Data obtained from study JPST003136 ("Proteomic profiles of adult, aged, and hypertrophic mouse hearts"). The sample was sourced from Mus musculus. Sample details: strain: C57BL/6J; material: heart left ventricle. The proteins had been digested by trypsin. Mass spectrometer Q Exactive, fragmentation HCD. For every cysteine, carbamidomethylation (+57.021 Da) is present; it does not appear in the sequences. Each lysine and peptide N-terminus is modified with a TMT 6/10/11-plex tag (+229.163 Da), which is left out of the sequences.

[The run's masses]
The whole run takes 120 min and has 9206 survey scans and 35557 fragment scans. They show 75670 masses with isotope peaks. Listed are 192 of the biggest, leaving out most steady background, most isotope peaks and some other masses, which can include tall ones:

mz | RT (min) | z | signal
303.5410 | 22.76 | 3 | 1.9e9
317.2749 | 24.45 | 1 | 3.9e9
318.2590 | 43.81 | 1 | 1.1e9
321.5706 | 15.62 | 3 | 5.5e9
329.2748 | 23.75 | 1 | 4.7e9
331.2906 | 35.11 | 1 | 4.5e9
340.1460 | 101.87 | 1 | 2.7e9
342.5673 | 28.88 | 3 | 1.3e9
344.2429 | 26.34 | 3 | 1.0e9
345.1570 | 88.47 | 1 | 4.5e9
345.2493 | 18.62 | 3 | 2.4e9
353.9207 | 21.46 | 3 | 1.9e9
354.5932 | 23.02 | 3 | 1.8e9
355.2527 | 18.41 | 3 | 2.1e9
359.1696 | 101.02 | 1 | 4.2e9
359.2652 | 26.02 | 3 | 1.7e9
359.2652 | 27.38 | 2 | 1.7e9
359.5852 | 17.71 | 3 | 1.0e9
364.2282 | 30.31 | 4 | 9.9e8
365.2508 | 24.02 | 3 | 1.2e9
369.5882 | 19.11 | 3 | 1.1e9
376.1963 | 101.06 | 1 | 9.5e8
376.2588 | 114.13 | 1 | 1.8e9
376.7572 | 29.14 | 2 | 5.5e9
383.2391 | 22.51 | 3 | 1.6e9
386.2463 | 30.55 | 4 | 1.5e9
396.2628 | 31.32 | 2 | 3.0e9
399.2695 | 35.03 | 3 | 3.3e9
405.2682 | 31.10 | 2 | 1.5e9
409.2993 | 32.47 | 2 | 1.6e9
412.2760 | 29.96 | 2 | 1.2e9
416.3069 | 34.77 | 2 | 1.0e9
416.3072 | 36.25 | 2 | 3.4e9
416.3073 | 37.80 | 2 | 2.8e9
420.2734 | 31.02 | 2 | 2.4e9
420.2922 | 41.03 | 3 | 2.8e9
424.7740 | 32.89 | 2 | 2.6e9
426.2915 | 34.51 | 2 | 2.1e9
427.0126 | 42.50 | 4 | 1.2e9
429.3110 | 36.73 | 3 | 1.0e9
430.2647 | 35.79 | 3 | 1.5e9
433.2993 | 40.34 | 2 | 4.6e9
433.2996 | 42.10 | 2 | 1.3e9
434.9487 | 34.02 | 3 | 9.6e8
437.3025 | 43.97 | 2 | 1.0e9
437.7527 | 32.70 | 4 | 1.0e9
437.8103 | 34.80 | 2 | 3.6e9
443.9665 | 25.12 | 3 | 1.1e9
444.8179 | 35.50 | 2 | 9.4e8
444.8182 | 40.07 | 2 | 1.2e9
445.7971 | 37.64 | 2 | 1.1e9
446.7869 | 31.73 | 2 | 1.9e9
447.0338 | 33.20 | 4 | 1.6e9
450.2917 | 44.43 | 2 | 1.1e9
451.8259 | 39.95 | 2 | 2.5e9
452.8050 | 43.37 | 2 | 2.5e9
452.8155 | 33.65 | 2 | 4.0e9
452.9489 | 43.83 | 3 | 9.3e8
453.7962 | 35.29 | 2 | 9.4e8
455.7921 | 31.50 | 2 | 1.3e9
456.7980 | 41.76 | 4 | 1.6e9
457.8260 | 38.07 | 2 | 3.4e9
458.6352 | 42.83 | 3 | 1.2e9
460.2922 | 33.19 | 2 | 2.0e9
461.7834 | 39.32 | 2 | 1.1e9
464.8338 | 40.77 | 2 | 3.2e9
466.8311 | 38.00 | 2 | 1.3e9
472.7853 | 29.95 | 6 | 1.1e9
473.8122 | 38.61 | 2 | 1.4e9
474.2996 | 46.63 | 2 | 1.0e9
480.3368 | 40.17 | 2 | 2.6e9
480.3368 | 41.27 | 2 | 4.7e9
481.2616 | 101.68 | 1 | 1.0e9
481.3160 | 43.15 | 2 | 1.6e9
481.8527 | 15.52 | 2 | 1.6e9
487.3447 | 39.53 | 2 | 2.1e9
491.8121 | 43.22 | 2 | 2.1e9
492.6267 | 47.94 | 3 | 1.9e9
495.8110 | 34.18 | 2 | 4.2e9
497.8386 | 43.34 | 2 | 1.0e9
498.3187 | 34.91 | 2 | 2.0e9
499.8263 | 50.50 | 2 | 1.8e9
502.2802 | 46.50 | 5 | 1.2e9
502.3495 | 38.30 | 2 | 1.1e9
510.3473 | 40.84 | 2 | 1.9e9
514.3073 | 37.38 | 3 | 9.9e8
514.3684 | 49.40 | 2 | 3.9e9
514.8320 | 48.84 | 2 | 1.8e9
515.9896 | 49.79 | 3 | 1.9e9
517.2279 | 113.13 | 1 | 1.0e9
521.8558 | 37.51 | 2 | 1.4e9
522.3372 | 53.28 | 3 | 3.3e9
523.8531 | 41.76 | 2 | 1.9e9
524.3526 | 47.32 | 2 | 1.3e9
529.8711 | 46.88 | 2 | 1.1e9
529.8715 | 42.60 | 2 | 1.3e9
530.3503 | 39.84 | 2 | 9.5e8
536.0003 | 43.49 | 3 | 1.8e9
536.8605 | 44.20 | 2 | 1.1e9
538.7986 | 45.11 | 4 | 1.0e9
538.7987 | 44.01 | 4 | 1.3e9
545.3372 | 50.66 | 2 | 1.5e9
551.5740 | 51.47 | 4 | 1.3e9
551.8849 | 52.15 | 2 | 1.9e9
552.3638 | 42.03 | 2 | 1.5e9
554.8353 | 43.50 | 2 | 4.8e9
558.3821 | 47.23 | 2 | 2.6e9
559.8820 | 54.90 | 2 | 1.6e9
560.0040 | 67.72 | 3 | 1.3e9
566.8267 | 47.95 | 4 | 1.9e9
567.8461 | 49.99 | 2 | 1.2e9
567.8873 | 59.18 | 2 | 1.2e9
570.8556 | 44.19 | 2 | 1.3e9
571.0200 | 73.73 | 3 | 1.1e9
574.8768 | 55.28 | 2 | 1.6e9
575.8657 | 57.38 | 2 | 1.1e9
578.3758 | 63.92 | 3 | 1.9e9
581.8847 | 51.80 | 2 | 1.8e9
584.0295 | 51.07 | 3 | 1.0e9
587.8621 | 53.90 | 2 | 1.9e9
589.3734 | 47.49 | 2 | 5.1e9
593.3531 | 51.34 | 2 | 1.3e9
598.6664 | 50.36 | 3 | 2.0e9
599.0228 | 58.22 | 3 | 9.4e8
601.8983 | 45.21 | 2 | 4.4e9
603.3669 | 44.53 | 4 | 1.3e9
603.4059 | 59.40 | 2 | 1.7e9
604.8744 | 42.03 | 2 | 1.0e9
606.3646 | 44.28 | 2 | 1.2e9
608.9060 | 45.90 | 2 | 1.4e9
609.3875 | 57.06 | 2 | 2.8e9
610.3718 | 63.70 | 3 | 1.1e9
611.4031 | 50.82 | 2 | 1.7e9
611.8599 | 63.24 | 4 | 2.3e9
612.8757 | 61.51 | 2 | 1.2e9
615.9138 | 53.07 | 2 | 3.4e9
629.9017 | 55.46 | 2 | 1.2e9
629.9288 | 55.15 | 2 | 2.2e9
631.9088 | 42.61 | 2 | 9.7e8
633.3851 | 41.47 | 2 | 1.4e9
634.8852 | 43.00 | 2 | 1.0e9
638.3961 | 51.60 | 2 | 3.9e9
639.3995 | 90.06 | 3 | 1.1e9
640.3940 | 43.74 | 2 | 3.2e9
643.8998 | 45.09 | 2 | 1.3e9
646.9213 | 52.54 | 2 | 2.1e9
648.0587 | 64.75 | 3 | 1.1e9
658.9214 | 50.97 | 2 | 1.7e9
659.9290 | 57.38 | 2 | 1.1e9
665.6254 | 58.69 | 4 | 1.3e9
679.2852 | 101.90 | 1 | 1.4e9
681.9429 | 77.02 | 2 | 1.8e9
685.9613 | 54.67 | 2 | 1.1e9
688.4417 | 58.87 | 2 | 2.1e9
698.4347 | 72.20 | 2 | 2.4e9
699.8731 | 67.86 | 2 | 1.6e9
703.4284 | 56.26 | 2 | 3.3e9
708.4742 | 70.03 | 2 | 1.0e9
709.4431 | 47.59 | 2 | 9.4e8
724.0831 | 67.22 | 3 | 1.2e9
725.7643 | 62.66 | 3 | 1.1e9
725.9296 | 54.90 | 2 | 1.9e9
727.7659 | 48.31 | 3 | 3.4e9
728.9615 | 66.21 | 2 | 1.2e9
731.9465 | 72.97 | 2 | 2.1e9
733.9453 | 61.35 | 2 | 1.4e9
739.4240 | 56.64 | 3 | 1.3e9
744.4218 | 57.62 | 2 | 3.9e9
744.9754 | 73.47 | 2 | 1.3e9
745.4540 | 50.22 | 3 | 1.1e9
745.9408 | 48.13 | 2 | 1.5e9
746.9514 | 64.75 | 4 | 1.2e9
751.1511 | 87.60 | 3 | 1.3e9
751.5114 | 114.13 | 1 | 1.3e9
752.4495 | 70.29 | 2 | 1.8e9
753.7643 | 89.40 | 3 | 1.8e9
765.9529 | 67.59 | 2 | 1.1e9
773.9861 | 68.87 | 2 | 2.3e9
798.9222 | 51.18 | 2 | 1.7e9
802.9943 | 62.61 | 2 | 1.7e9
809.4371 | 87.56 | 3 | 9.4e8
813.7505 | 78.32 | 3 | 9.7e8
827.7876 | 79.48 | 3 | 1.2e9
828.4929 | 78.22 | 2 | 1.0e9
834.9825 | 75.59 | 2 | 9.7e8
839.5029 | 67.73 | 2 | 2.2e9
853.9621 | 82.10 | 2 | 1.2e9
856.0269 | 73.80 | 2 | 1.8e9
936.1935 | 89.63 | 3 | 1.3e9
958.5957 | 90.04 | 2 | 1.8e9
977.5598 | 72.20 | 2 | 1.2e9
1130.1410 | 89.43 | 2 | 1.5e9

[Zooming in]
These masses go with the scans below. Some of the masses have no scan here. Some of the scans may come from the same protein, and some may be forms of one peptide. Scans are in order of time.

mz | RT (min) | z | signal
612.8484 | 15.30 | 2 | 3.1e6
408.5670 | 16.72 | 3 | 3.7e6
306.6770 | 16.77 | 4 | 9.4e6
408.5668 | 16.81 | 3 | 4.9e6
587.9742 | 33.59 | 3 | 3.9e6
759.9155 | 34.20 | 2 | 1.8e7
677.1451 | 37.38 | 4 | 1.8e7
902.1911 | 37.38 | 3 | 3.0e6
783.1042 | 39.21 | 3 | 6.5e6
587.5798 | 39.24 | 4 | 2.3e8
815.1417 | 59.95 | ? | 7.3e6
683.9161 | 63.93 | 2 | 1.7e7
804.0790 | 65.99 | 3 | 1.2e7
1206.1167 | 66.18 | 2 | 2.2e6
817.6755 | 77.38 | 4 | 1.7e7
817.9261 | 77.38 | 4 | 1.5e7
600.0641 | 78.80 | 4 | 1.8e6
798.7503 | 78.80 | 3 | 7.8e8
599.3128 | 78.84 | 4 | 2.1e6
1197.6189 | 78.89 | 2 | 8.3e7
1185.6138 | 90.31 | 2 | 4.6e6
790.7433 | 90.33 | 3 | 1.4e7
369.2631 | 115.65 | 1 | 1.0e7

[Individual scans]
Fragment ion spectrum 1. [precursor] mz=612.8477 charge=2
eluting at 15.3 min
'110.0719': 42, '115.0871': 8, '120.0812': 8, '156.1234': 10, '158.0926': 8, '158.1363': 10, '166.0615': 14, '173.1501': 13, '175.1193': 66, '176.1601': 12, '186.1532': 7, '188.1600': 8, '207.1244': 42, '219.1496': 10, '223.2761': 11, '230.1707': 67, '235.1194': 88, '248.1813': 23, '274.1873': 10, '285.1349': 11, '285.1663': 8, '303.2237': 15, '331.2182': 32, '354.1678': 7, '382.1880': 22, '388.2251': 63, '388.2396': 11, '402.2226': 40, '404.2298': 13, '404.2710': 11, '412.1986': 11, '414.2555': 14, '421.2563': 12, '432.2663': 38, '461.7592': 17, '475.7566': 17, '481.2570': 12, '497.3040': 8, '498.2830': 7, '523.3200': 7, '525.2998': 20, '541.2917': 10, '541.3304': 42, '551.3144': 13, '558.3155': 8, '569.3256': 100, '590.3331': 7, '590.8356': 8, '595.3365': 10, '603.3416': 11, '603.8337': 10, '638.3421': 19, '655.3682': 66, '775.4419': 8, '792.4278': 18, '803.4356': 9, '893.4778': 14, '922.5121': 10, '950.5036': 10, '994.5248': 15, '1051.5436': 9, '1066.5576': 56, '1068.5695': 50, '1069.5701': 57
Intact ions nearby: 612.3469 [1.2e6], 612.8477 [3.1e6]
What each peak is:
175.1193 → y1 +R
274.1873 → y2 +V
421.2563 → y3 +F
558.3155 → y4 +H
655.3682 → y5 +P
792.4278 → y6 +H
893.4778 → y7 +T
331.2182 → b1 +T
432.2663 → b2 +T
569.3256 → b3 +H
803.4356 → b5 +PH
402.2226 → b5^2
950.5036 → b6 +F
475.7566 → b6^2
158.0926 → y1-NH3
404.2298 → y3-NH3
541.2917 → y4-NH3
638.3421 → y5-NH3
414.2555 → b2-H2O
551.3144 → b3-H2O
303.2237 → a1
404.2710 → a2
541.3304 → a3
775.4419 → a5
922.5121 → a6
603.3416 → prec-H2O^2
603.8337 → prec-NH3^2
207.1244 → internal-HP-CO
235.1194 → internal-HP
285.1349 → internal-HF
382.1880 → internal-PHF
481.2570 → internal-PHFV
110.0719 → imm. H
120.0812 → imm. F
230.1707 → intact tag
Best match: TTHPHFVR isolated at M+1
Est. probability: 0.99
From: Myosin-6 (Myh6, Q02566) (or a close relative)

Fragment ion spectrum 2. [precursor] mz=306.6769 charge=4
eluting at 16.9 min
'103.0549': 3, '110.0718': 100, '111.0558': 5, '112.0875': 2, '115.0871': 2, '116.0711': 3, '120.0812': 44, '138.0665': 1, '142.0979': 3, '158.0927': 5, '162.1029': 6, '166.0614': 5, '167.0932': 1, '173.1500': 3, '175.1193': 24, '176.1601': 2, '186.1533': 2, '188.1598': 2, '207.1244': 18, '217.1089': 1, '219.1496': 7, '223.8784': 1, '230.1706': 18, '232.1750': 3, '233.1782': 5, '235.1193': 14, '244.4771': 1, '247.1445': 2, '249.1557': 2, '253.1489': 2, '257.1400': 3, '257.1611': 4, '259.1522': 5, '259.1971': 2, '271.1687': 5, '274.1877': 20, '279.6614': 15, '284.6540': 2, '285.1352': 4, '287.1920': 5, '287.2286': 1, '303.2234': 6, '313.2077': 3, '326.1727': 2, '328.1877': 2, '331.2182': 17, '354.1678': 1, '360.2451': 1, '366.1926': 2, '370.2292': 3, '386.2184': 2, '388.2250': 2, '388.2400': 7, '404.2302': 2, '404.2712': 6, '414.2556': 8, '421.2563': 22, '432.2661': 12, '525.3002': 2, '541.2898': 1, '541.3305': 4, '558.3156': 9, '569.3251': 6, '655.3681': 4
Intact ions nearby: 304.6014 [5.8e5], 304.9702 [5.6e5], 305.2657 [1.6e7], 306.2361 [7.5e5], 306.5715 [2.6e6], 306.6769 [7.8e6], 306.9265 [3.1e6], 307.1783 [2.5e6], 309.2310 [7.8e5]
What each peak is:
175.1193 → y1 +R
274.1877 → y2 +V
421.2563 → y3 +F
558.3156 → y4 +H
279.6614 → y4^2
655.3681 → y5 +P
328.1877 → y5^2
331.2182 → b1 +T
432.2661 → b2 +T
569.3251 → b3 +H
158.0927 → y1-NH3
257.1611 → y2-NH3
404.2302 → y3-NH3
541.2898 → y4-NH3
414.2556 → b2-H2O
303.2234 → a1
404.2712 → a2
541.3305 → a3
207.1244 → internal-HP-CO
219.1496 → internal-FV-CO
235.1193 → internal-HP
247.1445 → internal-FV
257.1400 → internal-HF-CO
285.1352 → internal-HF
110.0718 → imm. H
112.0875 → imm. R-NH3
120.0812 → imm. F
230.1706 → intact tag
Best match: TTHPHFVR
Est. probability: 0.99
From: Myosin-6 (Myh6, Q02566) (or a close relative)

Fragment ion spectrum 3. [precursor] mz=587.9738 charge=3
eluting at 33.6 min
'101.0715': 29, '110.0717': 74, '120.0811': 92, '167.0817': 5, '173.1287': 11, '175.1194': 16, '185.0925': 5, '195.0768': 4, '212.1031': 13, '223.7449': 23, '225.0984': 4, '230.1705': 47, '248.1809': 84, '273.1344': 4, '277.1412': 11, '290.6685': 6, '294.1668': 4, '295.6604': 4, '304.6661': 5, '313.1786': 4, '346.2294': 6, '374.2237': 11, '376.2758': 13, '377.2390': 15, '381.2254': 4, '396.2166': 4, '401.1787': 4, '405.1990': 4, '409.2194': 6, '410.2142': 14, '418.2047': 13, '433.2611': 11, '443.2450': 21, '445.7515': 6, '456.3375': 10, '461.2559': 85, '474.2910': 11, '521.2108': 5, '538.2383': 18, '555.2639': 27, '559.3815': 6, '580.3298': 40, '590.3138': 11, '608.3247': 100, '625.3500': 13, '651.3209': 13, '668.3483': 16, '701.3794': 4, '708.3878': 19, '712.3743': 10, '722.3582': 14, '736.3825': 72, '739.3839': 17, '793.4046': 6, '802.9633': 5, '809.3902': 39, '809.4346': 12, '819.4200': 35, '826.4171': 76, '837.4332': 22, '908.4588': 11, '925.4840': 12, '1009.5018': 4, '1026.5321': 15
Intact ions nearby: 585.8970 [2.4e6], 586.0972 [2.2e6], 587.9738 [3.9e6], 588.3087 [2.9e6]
What each peak is:
418.2047 → y3 +REN
555.2639 → y4 +H
668.3483 → y5 +L
739.3839 → y6 +A
826.4171 → y7 +S
925.4840 → y8 +V
1026.5321 → y9 +T
374.2237 → b2 +GS
461.2559 → b3 +S
608.3247 → b4 +F
736.3825 → b5 +Q
837.4332 → b6 +T
401.1787 → y3-NH3
538.2383 → y4-NH3
722.3582 → y6-NH3
809.3902 → y7-NH3
405.1990 → y7-NH3^2
908.4588 → y8-NH3
1009.5018 → y9-NH3
443.2450 → b3-H2O
590.3138 → b4-H2O
819.4200 → b6-H2O
346.2294 → a2
433.2611 → a3
580.3298 → a4
708.3878 → a5
809.4346 → a6
294.1668 → internal-HR
409.2194 → internal-SALH
101.0715 → imm. Q
110.0717 → imm. H
120.0811 → imm. F
230.1705 → intact tag
Best match: GSSFQTVSALHREN
Est. probability: 0.99
From: Myosin-6 (Myh6, Q02566) (or a close relative)

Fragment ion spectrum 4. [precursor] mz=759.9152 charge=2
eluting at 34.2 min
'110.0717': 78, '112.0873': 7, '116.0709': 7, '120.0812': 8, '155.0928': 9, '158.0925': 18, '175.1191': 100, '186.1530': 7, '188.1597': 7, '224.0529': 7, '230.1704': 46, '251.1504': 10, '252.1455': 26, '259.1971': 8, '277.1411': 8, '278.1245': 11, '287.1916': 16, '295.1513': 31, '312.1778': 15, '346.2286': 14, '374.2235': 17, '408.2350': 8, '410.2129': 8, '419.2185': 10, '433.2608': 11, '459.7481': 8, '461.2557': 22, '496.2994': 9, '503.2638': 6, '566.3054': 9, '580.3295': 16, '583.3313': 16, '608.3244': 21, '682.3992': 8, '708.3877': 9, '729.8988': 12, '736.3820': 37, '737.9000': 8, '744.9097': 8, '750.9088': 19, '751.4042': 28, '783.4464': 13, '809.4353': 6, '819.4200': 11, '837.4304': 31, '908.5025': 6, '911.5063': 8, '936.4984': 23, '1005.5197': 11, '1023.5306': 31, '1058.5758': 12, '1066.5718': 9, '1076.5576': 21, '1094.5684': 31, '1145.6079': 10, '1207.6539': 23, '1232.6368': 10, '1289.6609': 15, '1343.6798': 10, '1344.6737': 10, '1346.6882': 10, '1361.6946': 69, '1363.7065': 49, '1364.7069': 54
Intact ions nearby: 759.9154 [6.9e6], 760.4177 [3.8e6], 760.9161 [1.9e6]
Relative to scan 3, this peptide measures about 243.08 Da lighter. Recurring here: scan 3's b2, b3, b4, b5 and b6. Shifted by that mass: scan 3's y3 to 175.1191 (y1 here), y4 to 312.1778 (y2 here), y6 to 496.2994 (y4 here), y7 to 583.3313 (y5 here), y8 to 682.3992 (y6 here).
What each peak is:
175.1191 → y1 +R
312.1778 → y2 +H
496.2994 → y4 +AL
583.3313 → y5 +S
682.3992 → y6 +V
783.4464 → y7 +T
911.5063 → y8 +Q
1058.5758 → y9 +F
1145.6079 → y10 +S
1232.6368 → y11 +S
287.1916 → b1 +G
374.2235 → b2 +S
461.2557 → b3 +S
608.3244 → b4 +F
736.3820 → b5 +Q
837.4304 → b6 +T
936.4984 → b7 +V
1023.5306 → b8 +S
1094.5684 → b9 +A
1207.6539 → b10 +L
158.0925 → y1-NH3
295.1513 → y2-NH3
408.2350 → y3-NH3
566.3054 → y5-NH3
819.4200 → b6-H2O
1005.5197 → b8-H2O
1076.5576 → b9-H2O
259.1971 → a1
346.2286 → a2
433.2608 → a3
580.3295 → a4
708.3877 → a5
809.4353 → a6
908.5025 → a7
1066.5718 → a9
750.9088 → prec-H2O^2
751.4042 → prec-NH3^2
251.1504 → internal-LH
110.0717 → imm. H
112.0873 → imm. R-NH3
120.0812 → imm. F
230.1704 → intact tag
Best match: GSSFQTVSALHR
Est. probability: 0.99
From: Myosin-6 (Myh6, Q02566) (or a close relative)

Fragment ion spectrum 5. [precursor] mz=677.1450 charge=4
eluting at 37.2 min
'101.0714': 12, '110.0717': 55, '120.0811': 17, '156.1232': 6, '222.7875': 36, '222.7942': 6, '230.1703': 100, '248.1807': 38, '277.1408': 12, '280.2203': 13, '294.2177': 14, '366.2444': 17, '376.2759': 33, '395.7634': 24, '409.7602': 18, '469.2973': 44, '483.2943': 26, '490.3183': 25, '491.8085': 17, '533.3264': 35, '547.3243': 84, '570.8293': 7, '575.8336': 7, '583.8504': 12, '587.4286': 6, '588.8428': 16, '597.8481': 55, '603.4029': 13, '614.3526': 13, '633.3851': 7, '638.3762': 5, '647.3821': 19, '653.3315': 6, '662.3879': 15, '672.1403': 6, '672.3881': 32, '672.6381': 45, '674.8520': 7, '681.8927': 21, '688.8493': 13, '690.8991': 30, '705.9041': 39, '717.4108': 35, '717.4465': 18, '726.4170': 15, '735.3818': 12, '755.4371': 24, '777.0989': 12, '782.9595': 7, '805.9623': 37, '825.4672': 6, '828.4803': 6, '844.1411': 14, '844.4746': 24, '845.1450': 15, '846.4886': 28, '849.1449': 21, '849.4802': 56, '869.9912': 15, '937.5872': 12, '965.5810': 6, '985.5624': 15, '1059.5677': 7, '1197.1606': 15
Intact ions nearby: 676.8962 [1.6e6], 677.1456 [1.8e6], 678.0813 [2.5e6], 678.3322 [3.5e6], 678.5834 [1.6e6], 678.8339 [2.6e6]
What each peak is:
376.2759 → y1 +K
490.3183 → y2 +N
603.4029 → y3 +L
717.4465 → y4 +N
846.4886 → y5 +E
662.3879 → y9^2
705.9041 → y10^2 +S
755.4371 → y11^2 +V
805.9623 → y12^2 +T
869.9912 → y13^2 +Q
587.4286 → b1 +K
294.2177 → b1^2
366.2444 → b3^2 +GS
409.7602 → b4^2 +S
965.5810 → b5 +F
483.2943 → b5^2
547.3243 → b6^2 +Q
597.8481 → b7^2 +T
647.3821 → b8^2 +V
690.8991 → b9^2 +S
726.4170 → b10^2 +A
782.9595 → b11^2 +L
828.4803 → y5-H2O
985.5624 → y6-NH3
588.8428 → b7-H2O^2
638.3762 → b8-H2O^2
681.8927 → b9-H2O^2
717.4108 → b10-H2O^2
937.5872 → a5
672.1403 → prec-H2O^4
672.3881 → prec-NH3^4
101.0714 → imm. Q
110.0717 → imm. H
120.0811 → imm. F
230.1703 → intact tag
672.6381 → prec-NH3^4+i
Best match: KGSSFQTVSALHRENLNK isolated at M+2
Est. probability: 0.99
From: Myosin-6 (Myh6, Q02566) (or a close relative)

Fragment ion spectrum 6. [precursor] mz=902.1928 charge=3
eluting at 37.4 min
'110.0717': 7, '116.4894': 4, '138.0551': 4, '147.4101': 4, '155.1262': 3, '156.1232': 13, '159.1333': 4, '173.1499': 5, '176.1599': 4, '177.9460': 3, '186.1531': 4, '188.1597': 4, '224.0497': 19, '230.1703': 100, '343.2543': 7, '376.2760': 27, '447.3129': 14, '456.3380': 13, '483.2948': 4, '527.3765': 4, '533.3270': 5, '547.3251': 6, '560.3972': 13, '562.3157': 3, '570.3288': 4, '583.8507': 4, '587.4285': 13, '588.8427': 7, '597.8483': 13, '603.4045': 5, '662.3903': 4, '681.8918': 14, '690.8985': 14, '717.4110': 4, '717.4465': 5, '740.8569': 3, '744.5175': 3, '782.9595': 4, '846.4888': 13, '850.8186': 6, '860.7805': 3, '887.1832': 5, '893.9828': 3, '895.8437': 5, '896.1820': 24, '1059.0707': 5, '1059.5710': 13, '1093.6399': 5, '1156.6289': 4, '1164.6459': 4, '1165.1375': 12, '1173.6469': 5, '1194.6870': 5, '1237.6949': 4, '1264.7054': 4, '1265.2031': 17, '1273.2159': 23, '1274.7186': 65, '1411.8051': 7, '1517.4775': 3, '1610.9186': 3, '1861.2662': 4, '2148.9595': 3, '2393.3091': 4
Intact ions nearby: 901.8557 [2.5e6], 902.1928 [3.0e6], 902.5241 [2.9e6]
What each peak is:
376.2760 → y1 +K
603.4045 → y3 +LN
717.4465 → y4 +N
846.4888 → y5 +E
570.3288 → y7^2 +HR
662.3903 → y9^2 +AL
1610.9186 → y12 +TVS
1059.0707 → y17^2
587.4285 → b1 +K
483.2948 → b5^2
1093.6399 → b6 +Q
547.3251 → b6^2
1194.6870 → b7 +T
597.8483 → b7^2
690.8985 → b9^2 +VS
782.9595 → b11^2 +AL
1164.6459 → b17^2
588.8427 → b7-H2O^2
681.8918 → b9-H2O^2
717.4110 → b10-H2O^2
895.8437 → prec-H2O^3
896.1820 → prec-NH3^3
110.0717 → imm. H
230.1703 → intact tag
1059.5710 → y17^2+i
1165.1375 → b17^2+i
Best match: KGSSFQTVSALHRENLNK isolated at M+1
Est. probability: 0.99
From: Myosin-6 (Myh6, Q02566) (or a close relative)

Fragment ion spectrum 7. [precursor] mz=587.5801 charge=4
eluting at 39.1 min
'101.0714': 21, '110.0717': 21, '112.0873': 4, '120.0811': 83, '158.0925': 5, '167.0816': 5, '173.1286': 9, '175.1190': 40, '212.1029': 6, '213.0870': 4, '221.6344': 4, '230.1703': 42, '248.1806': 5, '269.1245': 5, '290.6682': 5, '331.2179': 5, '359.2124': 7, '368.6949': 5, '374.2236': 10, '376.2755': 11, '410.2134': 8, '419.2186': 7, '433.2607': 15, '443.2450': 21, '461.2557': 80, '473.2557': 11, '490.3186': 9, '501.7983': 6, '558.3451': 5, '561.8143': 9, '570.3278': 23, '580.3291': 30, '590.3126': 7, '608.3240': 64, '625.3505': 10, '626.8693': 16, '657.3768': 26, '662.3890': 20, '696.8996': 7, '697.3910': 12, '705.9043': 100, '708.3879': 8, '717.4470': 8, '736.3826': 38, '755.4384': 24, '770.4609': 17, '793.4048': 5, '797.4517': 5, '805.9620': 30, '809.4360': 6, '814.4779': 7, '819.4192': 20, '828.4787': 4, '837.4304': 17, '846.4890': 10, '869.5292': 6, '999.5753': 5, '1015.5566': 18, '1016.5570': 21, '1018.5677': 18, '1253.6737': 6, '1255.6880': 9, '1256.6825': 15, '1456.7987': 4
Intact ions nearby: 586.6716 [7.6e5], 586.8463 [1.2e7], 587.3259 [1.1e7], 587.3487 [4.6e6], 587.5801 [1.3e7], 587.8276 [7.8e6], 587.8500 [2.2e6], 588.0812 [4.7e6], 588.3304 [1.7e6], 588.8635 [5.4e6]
What each peak is:
376.2755 → y1 +K
490.3186 → y2 +N
717.4470 → y4 +NL
846.4890 → y5 +E
501.7983 → y6^2 +R
570.3278 → y7^2 +H
626.8693 → y8^2 +L
662.3890 → y9^2 +A
705.9043 → y10^2 +S
755.4384 → y11^2 +V
805.9620 → y12^2 +T
580.3291 → y13^3 +Q
374.2236 → b2 +GS
461.2557 → b3 +S
608.3240 → b4 +F
736.3826 → b5 +Q
837.4304 → b6 +T
828.4787 → y5-H2O
561.8143 → y7-NH3^2
696.8996 → y10-H2O^2
697.3910 → y10-NH3^2
797.4517 → y12-NH3^2
443.2450 → b3-H2O
590.3126 → b4-H2O
819.4192 → b6-H2O
433.2607 → a3
708.3879 → a5
809.4360 → a6
101.0714 → imm. Q
110.0717 → imm. H
112.0873 → imm. R-NH3
120.0811 → imm. F
230.1703 → intact tag
Best match: GSSFQTVSALHRENLNK isolated at M+1
Est. probability: 0.99
From: Myosin-6 (Myh6, Q02566) (or a close relative)

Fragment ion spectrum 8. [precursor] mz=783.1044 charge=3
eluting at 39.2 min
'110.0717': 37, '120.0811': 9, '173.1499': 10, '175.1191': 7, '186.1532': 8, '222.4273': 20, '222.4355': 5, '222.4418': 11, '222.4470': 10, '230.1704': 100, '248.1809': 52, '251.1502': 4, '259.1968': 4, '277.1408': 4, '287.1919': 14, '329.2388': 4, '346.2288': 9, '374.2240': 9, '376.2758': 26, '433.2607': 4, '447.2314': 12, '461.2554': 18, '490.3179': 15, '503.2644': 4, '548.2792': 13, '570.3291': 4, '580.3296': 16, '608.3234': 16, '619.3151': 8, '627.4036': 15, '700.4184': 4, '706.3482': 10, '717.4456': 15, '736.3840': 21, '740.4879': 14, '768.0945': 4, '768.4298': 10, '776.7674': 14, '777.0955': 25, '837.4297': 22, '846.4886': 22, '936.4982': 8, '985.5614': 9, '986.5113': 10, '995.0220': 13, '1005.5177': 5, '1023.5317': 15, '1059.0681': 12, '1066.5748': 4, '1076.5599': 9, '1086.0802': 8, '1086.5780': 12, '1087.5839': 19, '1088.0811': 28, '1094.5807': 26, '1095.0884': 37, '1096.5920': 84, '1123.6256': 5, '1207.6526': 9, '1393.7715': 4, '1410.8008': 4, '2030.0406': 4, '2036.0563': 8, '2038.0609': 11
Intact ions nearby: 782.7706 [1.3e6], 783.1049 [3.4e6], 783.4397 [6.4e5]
What each peak is:
376.2758 → y1 +K
490.3179 → y2 +N
717.4456 → y4 +NL
846.4886 → y5 +E
570.3291 → y7^2 +HR
1410.8008 → y10 +SAL
287.1919 → b1 +G
374.2240 → b2 +S
461.2554 → b3 +S
608.3234 → b4 +F
736.3840 → b5 +Q
837.4297 → b6 +T
936.4982 → b7 +V
1023.5317 → b8 +S
1207.6526 → b10 +AL
700.4184 → y4-NH3
985.5614 → y6-NH3
1393.7715 → y10-NH3
1005.5177 → b8-H2O
1076.5599 → b9-H2O
259.1968 → a1
346.2288 → a2
433.2607 → a3
580.3296 → a4
776.7674 → prec-H2O^3
777.0955 → prec-NH3^3
110.0717 → imm. H
120.0811 → imm. F
230.1704 → intact tag
Best match: GSSFQTVSALHRENLNK isolated at M+1
Est. probability: 0.99
From: Myosin-6 (Myh6, Q02566) (or a close relative)

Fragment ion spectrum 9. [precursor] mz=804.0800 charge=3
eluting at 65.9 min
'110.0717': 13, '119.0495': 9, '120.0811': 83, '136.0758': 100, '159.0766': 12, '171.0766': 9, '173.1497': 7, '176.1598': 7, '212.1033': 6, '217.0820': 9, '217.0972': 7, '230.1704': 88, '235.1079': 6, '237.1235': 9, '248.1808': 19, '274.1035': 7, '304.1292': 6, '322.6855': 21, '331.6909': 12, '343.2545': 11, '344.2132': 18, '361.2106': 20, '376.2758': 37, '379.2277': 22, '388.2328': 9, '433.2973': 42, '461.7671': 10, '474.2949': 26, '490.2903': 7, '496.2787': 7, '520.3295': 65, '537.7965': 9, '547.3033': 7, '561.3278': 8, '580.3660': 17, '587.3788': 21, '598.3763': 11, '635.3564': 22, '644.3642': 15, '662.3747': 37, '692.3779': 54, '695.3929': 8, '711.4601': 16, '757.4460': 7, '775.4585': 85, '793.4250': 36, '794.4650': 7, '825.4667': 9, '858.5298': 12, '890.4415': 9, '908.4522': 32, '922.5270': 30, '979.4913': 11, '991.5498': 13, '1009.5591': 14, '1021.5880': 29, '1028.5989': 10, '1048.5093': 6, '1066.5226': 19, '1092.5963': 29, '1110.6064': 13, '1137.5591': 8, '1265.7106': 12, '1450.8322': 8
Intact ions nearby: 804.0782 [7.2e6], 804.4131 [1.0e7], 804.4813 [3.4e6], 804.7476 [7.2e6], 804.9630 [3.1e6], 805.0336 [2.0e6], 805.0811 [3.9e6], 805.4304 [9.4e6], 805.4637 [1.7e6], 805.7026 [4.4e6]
What each peak is:
376.2758 → y1 +K
433.2973 → y2 +G
520.3295 → y3 +S
635.3564 → y4 +D
692.3779 → y5 +G
793.4250 → y6 +T
908.4522 → y7 +D
979.4913 → y8 +A
1066.5226 → y9 +S
1137.5591 → y10 +A
343.2545 → b1 +L
490.2903 → b2 +M(+15.99)
561.3278 → b3 +A
662.3747 → b4 +T
775.4585 → b5 +L
922.5270 → b6 +F
1009.5591 → b7 +S
1110.6064 → b8 +T
890.4415 → y7-H2O
1048.5093 → y9-H2O
598.3763 → b4-CH4SO
644.3642 → b4-H2O
711.4601 → b5-CH4SO
757.4460 → b5-H2O
858.5298 → b6-CH4SO
991.5498 → b7-H2O
1092.5963 → b8-H2O
159.0766 → internal-AS
217.0820 → internal-DT
217.0972 → internal-FS-H2O
235.1079 → internal-FS
274.1035 → internal-SAD
120.0811 → imm. F
136.0758 → imm. Y
230.1704 → intact tag
Best match: LM(+15.99)ATLFSTYASADTGDSGK
Est. probability: 0.99
From: Myosin-6 (Myh6, Q02566)

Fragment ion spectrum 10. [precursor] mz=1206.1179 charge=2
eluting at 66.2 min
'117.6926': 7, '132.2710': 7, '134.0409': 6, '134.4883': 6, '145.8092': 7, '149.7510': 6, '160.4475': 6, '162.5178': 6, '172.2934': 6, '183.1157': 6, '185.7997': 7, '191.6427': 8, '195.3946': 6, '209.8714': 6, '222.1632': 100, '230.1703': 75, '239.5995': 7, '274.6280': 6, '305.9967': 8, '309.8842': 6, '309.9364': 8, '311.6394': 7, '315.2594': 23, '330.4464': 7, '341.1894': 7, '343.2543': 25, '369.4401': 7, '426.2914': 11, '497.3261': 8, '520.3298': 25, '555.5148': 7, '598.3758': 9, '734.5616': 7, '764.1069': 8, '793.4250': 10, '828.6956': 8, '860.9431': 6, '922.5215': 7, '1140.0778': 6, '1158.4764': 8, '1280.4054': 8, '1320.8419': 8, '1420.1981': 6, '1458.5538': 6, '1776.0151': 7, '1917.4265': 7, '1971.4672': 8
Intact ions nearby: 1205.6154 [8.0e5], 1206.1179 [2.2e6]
What each peak is:
520.3298 → y3 +SGK
793.4250 → y6 +TGD
343.2543 → b1 +L
922.5215 → b6
426.2914 → b2-CH4SO
497.3261 → b3-CH4SO
598.3758 → b4-CH4SO
315.2594 → a1
230.1703 → intact tag
Best match: LM(+15.99)ATLFSTYASADTGDSGK isolated at M+1
Est. probability: 0.60
From: Myosin-6 (Myh6, Q02566), if the peptide is right

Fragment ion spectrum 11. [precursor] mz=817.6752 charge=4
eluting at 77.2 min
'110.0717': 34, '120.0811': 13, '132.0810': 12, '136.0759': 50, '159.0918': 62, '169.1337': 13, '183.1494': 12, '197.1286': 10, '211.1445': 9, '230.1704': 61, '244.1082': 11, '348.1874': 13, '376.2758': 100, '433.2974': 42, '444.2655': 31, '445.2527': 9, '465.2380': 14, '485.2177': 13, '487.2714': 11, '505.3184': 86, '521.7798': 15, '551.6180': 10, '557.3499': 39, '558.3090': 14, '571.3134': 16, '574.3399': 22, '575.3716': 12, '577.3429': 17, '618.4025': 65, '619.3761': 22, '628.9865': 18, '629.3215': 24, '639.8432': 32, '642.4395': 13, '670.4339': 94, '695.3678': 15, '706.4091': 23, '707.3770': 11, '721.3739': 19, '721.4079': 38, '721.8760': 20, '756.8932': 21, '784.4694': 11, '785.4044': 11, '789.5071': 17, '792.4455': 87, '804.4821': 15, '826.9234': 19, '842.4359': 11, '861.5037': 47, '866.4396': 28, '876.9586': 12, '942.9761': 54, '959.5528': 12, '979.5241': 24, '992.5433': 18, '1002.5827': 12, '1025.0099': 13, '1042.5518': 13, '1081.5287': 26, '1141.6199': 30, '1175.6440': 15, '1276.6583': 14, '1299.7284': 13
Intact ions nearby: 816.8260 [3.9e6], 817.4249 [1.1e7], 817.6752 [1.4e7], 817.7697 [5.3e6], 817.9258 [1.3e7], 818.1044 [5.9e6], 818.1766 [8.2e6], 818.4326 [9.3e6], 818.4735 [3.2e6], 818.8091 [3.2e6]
What each peak is:
376.2758 → y1 +K
505.3184 → y2 +E
618.4025 → y3 +L
804.4821 → y4 +W
861.5037 → y5 +G
992.5433 → y6 +M
487.2714 → b2 +QE
558.3090 → b3 +A
695.3678 → b4 +H
348.1874 → b4^2
842.4359 → b5 +F
465.2380 → b6^2 +S
1042.5518 → b7 +L
521.7798 → b7^2
1141.6199 → b8 +V
571.3134 → b8^2
639.8432 → b9^2 +H
721.3739 → b10^2 +Y
756.8932 → b11^2 +A
785.4044 → b12^2 +G
942.9761 → b15^2 +TVD
628.9865 → b15^3
1081.5287 → b17^2 +YN
826.9234 → b13-H2O^2
244.1082 → internal-GW
485.2177 → internal-EAHF
110.0717 → imm. H
120.0811 → imm. F
136.0759 → imm. Y
159.0918 → imm. W
230.1704 → intact tag
629.3215 → b15^3+i
721.8760 → b10^2+i
Best match: QEAHFSLVHYAGTVDYNIMGWLEK isolated at M+1
Est. probability: 0.98
From: Myosin-6 (Myh6, Q02566)

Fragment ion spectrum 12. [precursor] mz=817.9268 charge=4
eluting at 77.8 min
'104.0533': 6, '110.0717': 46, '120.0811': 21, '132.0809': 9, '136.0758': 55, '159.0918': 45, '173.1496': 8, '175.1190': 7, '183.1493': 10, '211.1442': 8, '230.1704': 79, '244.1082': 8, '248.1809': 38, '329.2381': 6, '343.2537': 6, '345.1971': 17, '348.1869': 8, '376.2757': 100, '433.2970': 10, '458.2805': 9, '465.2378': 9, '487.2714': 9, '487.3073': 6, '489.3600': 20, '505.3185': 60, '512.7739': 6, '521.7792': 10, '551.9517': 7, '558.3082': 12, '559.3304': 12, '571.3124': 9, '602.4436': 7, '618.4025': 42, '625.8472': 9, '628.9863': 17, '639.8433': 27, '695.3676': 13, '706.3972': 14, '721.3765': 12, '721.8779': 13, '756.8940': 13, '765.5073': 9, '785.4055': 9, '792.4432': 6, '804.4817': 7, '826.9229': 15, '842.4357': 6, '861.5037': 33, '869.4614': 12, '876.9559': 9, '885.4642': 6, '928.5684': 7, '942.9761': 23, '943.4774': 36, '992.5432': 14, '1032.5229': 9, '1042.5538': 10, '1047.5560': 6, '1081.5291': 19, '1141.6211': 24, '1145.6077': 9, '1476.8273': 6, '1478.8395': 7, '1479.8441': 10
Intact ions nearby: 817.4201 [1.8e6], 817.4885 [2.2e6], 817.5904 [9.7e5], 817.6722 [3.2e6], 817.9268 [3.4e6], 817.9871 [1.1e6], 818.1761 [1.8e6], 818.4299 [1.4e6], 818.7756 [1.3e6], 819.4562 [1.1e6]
What each peak is:
376.2757 → y1 +K
505.3185 → y2 +E
618.4025 → y3 +L
804.4817 → y4 +W
861.5037 → y5 +G
992.5432 → y6 +M
487.2714 → b2 +QE
558.3082 → b3 +A
695.3676 → b4 +H
348.1869 → b4^2
842.4357 → b5 +F
465.2378 → b6^2 +S
1042.5538 → b7 +L
521.7792 → b7^2
1141.6211 → b8 +V
571.3124 → b8^2
639.8433 → b9^2 +H
721.3765 → b10^2 +Y
756.8940 → b11^2 +A
785.4055 → b12^2 +G
885.4642 → b14^2 +TV
942.9761 → b15^2 +D
628.9863 → b15^3
1081.5291 → b17^2 +YN
487.3073 → y2-H2O
512.7739 → b7-H2O^2
826.9229 → b13-H2O^2
876.9559 → b14-NH3^2
244.1082 → internal-GW
104.0533 → imm. M
110.0717 → imm. H
120.0811 → imm. F
136.0758 → imm. Y
159.0918 → imm. W
230.1704 → intact tag
721.8779 → b10^2+i
943.4774 → b15^2+i
Best match: QEAHFSLVHYAGTVDYNIMGWLEK isolated at M+2
Est. probability: 0.99
From: Myosin-6 (Myh6, Q02566)

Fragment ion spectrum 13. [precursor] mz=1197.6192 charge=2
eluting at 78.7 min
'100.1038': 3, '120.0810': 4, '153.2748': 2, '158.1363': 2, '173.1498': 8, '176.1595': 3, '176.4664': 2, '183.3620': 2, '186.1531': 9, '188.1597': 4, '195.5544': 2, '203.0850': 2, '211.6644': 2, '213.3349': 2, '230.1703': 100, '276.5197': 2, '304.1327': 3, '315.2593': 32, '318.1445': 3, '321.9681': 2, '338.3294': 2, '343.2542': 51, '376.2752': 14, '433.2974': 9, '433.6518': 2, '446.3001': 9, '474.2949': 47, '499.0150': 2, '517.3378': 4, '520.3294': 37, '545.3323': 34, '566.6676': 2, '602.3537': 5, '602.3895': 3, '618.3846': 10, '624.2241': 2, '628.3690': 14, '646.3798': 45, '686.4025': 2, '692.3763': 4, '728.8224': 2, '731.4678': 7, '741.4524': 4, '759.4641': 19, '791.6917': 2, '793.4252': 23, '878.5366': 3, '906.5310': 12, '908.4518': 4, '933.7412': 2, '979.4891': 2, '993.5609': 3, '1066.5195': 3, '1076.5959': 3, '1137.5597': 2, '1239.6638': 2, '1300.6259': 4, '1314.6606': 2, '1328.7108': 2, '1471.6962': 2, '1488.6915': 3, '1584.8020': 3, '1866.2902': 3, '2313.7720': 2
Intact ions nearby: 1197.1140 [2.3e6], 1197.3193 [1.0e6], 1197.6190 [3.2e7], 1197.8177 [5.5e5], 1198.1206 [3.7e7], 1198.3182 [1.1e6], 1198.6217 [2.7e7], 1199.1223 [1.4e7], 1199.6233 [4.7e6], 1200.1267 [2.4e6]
Compared with scan 9, the neutral mass is about 15.99 Da lighter. Recurring here: that scan's y2, y3, y5, y6, y7, y8, y9 and y10. Shifted by that mass: that scan's b2 to 474.2949, b3 to 545.3323, b4 to 646.3798, b5 to 759.4641, b6 to 906.5310.
What each peak is:
376.2752 → y1 +K
433.2974 → y2 +G
520.3294 → y3 +S
692.3763 → y5 +GD
793.4252 → y6 +T
908.4518 → y7 +D
979.4891 → y8 +A
1066.5195 → y9 +S
1137.5597 → y10 +A
1300.6259 → y11 +Y
1488.6915 → y13 +ST
343.2542 → b1 +L
474.2949 → b2 +M
545.3323 → b3 +A
646.3798 → b4 +T
759.4641 → b5 +L
906.5310 → b6 +F
993.5609 → b7 +S
1328.7108 → b10 +TYA
628.3690 → b4-H2O
741.4524 → b5-H2O
1076.5959 → b8-H2O
1239.6638 → b9-H2O
315.2593 → a1
446.3001 → a2
517.3378 → a3
618.3846 → a4
731.4678 → a5
878.5366 → a6
203.0850 → internal-MA
304.1327 → internal-MAT
120.0810 → imm. F
230.1703 → intact tag
Best match: LMATLFSTYASADTGDSGK
Est. probability: 0.99
From: Myosin-6 (Myh6, Q02566)

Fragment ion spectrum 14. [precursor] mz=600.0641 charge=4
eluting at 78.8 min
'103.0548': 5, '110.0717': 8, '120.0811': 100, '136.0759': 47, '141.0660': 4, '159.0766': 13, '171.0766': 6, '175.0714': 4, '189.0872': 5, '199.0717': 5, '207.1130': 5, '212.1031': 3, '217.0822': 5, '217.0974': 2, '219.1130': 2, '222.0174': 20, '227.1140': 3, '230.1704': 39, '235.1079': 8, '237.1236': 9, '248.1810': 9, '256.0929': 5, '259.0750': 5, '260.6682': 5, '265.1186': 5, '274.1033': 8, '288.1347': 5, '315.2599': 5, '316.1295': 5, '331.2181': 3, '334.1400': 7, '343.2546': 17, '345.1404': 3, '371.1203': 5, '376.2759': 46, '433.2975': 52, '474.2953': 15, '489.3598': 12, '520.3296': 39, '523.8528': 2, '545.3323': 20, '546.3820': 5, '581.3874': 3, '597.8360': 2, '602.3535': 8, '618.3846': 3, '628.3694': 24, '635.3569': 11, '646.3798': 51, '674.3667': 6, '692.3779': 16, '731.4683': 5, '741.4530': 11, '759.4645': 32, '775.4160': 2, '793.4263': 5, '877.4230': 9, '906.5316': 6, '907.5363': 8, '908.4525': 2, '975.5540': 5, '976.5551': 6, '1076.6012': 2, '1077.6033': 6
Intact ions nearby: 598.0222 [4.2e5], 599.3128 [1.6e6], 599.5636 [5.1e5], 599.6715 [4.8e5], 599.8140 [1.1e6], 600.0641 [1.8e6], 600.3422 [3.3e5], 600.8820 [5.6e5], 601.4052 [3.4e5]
What each peak is:
376.2759 → y1 +K
433.2975 → y2 +G
520.3296 → y3 +S
260.6682 → y3^2
635.3569 → y4 +D
692.3779 → y5 +G
793.4263 → y6 +T
908.4525 → y7 +D
343.2546 → b1 +L
474.2953 → b2 +M
545.3323 → b3 +A
646.3798 → b4 +T
759.4645 → b5 +L
906.5316 → b6 +F
674.3667 → y5-H2O
775.4160 → y6-H2O
628.3694 → b4-H2O
741.4530 → b5-H2O
975.5540 → b7-H2O
1076.6012 → b8-H2O
315.2599 → a1
618.3846 → a4
731.4683 → a5
141.0660 → internal-AS-H2O
159.0766 → internal-AS
171.0766 → internal-ST-H2O
189.0872 → internal-ST
199.0717 → internal-DT-H2O
207.1130 → internal-FS-CO
217.0822 → internal-DT
217.0974 → internal-FS-H2O
235.1079 → internal-FS
237.1236 → internal-TY-CO
256.0929 → internal-SAD-H2O
265.1186 → internal-TY
274.1033 → internal-SAD
345.1404 → internal-ASAD
120.0811 → imm. F
136.0759 → imm. Y
230.1704 → intact tag
907.5363 → b6+i
976.5551 → b7-H2O+i
1077.6033 → b8-H2O+i
Best match: LMATLFSTYASADTGDSGK isolated at M+3
Est. probability: 0.99
From: Myosin-6 (Myh6, Q02566)

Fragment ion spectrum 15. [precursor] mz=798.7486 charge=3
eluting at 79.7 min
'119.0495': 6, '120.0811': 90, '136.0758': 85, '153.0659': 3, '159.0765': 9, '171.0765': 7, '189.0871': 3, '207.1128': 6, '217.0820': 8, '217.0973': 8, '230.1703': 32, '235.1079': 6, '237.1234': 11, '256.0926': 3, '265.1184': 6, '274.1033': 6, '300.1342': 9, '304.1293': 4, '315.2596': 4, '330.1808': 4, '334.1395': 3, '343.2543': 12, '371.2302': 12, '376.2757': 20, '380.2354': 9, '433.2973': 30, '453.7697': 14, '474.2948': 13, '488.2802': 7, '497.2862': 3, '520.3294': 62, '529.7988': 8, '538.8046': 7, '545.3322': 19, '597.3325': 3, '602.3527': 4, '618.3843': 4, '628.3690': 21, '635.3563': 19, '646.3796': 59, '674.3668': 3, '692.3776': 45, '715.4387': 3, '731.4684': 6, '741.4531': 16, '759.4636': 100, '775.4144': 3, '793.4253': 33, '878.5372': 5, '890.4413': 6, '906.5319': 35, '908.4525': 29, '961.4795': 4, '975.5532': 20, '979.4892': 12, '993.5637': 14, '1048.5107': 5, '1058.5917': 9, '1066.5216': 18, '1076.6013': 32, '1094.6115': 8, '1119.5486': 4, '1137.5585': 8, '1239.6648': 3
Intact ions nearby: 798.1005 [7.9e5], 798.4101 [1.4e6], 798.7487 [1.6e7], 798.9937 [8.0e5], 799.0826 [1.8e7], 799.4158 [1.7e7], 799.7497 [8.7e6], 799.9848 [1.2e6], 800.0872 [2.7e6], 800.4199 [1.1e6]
Same neutral mass as scan 13, in a different charge state. Shared peaks include that scan's y2, y3, y5, y6, y7, y8, y9 and y10.
What each peak is:
376.2757 → y1 +K
433.2973 → y2 +G
520.3294 → y3 +S
635.3563 → y4 +D
692.3776 → y5 +G
793.4253 → y6 +T
908.4525 → y7 +D
979.4892 → y8 +A
1066.5216 → y9 +S
1137.5585 → y10 +A
343.2543 → b1 +L
474.2948 → b2 +M
545.3322 → b3 +A
646.3796 → b4 +T
759.4636 → b5 +L
906.5319 → b6 +F
993.5637 → b7 +S
1094.6115 → b8 +T
674.3668 → y5-H2O
775.4144 → y6-H2O
890.4413 → y7-H2O
961.4795 → y8-H2O
1048.5107 → y9-H2O
1119.5486 → y10-H2O
628.3690 → b4-H2O
741.4531 → b5-H2O
975.5532 → b7-H2O
1076.6013 → b8-H2O
1239.6648 → b9-H2O
315.2596 → a1
618.3843 → a4
731.4684 → a5
878.5372 → a6
159.0765 → internal-AS
171.0765 → internal-ST-H2O
189.0871 → internal-ST
207.1128 → internal-FS-CO
217.0820 → internal-DT
217.0973 → internal-FS-H2O
235.1079 → internal-FS
237.1234 → internal-TY-CO
256.0926 → internal-SAD-H2O
265.1184 → internal-TY
274.1033 → internal-SAD
120.0811 → imm. F
136.0758 → imm. Y
230.1703 → intact tag
Best match: LMATLFSTYASADTGDSGK
Est. probability: 0.99
From: Myosin-6 (Myh6, Q02566)

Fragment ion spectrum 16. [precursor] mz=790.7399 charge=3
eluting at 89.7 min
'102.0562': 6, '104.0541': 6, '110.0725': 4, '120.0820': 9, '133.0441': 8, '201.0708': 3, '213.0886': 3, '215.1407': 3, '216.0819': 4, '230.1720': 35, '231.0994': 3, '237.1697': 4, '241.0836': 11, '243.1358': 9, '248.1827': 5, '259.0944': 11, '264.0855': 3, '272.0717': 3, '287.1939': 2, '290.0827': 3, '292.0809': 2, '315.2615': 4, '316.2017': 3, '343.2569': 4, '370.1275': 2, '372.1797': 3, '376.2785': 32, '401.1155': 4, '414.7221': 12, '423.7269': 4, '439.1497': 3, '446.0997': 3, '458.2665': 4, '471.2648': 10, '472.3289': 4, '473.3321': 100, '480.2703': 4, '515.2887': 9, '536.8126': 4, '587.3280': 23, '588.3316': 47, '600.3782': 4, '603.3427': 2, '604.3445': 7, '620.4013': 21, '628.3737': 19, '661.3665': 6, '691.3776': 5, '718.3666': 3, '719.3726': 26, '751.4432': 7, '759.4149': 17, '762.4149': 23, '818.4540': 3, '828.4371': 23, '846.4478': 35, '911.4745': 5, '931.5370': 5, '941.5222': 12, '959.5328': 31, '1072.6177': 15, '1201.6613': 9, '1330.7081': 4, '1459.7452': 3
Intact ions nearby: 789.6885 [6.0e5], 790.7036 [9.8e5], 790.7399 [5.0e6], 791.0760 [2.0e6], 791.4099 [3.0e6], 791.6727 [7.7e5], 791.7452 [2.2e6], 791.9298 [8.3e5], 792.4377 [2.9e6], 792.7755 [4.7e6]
What each peak is:
376.2785 → y1 +K
473.3321 → y2 +P
237.1697 → y2^2
620.4013 → y3 +F
751.4432 → y4 +M
911.4745 → y5 +C
458.2665 → b2 +PM
515.2887 → b3 +G
628.3737 → b4 +I
759.4149 → b5 +M
846.4478 → b6 +S
959.5328 → b7 +I
1072.6177 → b8 +L
1201.6613 → b9 +E
1330.7081 → b10 +E
1459.7452 → b11 +E
828.4371 → b6-H2O
941.5222 → b7-H2O
600.3782 → a4
818.4540 → a6
931.5370 → a7
215.1407 → internal-LE-CO
231.0994 → internal-EE-CO
241.0836 → internal-EE-H2O
243.1358 → internal-LE
259.0944 → internal-EE
264.0855 → internal-CM-CO
272.0717 → internal-EC-H2O
290.0827 → internal-EC
292.0809 → internal-CM
372.1797 → internal-LEE
439.1497 → internal-CMF
102.0562 → imm. E
104.0541 → imm. M
120.0820 → imm. F
133.0441 → imm. C(cam)
230.1720 → intact tag
Best match: PMGIMSILEEECMFPK
Est. probability: 0.99
From: Myosin-6 (Myh6, Q02566) (or a close relative)

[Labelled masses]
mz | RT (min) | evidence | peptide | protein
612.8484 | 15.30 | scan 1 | TTHPHFVR isolated at M+1 | Myh6 (or a close relative)
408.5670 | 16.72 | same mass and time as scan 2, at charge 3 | TTHPHFVR | Myh6 (or a close relative)
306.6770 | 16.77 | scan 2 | TTHPHFVR | Myh6 (or a close relative)
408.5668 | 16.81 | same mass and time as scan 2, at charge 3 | TTHPHFVR | Myh6 (or a close relative)
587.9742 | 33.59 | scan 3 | GSSFQTVSALHREN | Myh6 (or a close relative)
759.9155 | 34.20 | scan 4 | GSSFQTVSALHR | Myh6 (or a close relative)
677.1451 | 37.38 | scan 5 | KGSSFQTVSALHRENLNK isolated at M+2 | Myh6 (or a close relative)
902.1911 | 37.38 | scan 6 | KGSSFQTVSALHRENLNK isolated at M+1 | Myh6 (or a close relative)
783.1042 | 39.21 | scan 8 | GSSFQTVSALHRENLNK isolated at M+1 | Myh6 (or a close relative)
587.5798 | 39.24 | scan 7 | GSSFQTVSALHRENLNK isolated at M+1 | Myh6 (or a close relative)
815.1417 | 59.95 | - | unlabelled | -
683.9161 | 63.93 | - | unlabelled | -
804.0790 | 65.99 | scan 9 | LM(+15.99)ATLFSTYASADTGDSGK | Myh6
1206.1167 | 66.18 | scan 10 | LM(+15.99)ATLFSTYASADTGDSGK isolated at M+1 (uncertain) | Myh6, if the peptide is right
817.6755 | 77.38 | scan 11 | QEAHFSLVHYAGTVDYNIMGWLEK isolated at M+1 | Myh6
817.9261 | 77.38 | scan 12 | QEAHFSLVHYAGTVDYNIMGWLEK isolated at M+2 | Myh6
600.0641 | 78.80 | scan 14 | LMATLFSTYASADTGDSGK isolated at M+3 | Myh6
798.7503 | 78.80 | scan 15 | LMATLFSTYASADTGDSGK | Myh6
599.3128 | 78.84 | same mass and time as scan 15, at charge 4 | LMATLFSTYASADTGDSGK | Myh6
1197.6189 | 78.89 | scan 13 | LMATLFSTYASADTGDSGK | Myh6
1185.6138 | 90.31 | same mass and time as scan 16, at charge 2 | PMGIMSILEEECMFPK | Myh6 (or a close relative)
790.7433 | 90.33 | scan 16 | PMGIMSILEEECMFPK | Myh6 (or a close relative)
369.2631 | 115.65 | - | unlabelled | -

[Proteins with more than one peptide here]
- Scans 1, 2, 3, 4, 5, 6, 7, 8, 9, 11, 12, 13, 14, 15 and 16: 8 peptides of Myosin-6 (Myh6, Q02566). These scans cover residues 528-543, 574-597, 617-635, 642-659 and 666-673 of its 1938 residues. 6 of the peptides could also come from a close relative. Scan 10 may belong here too.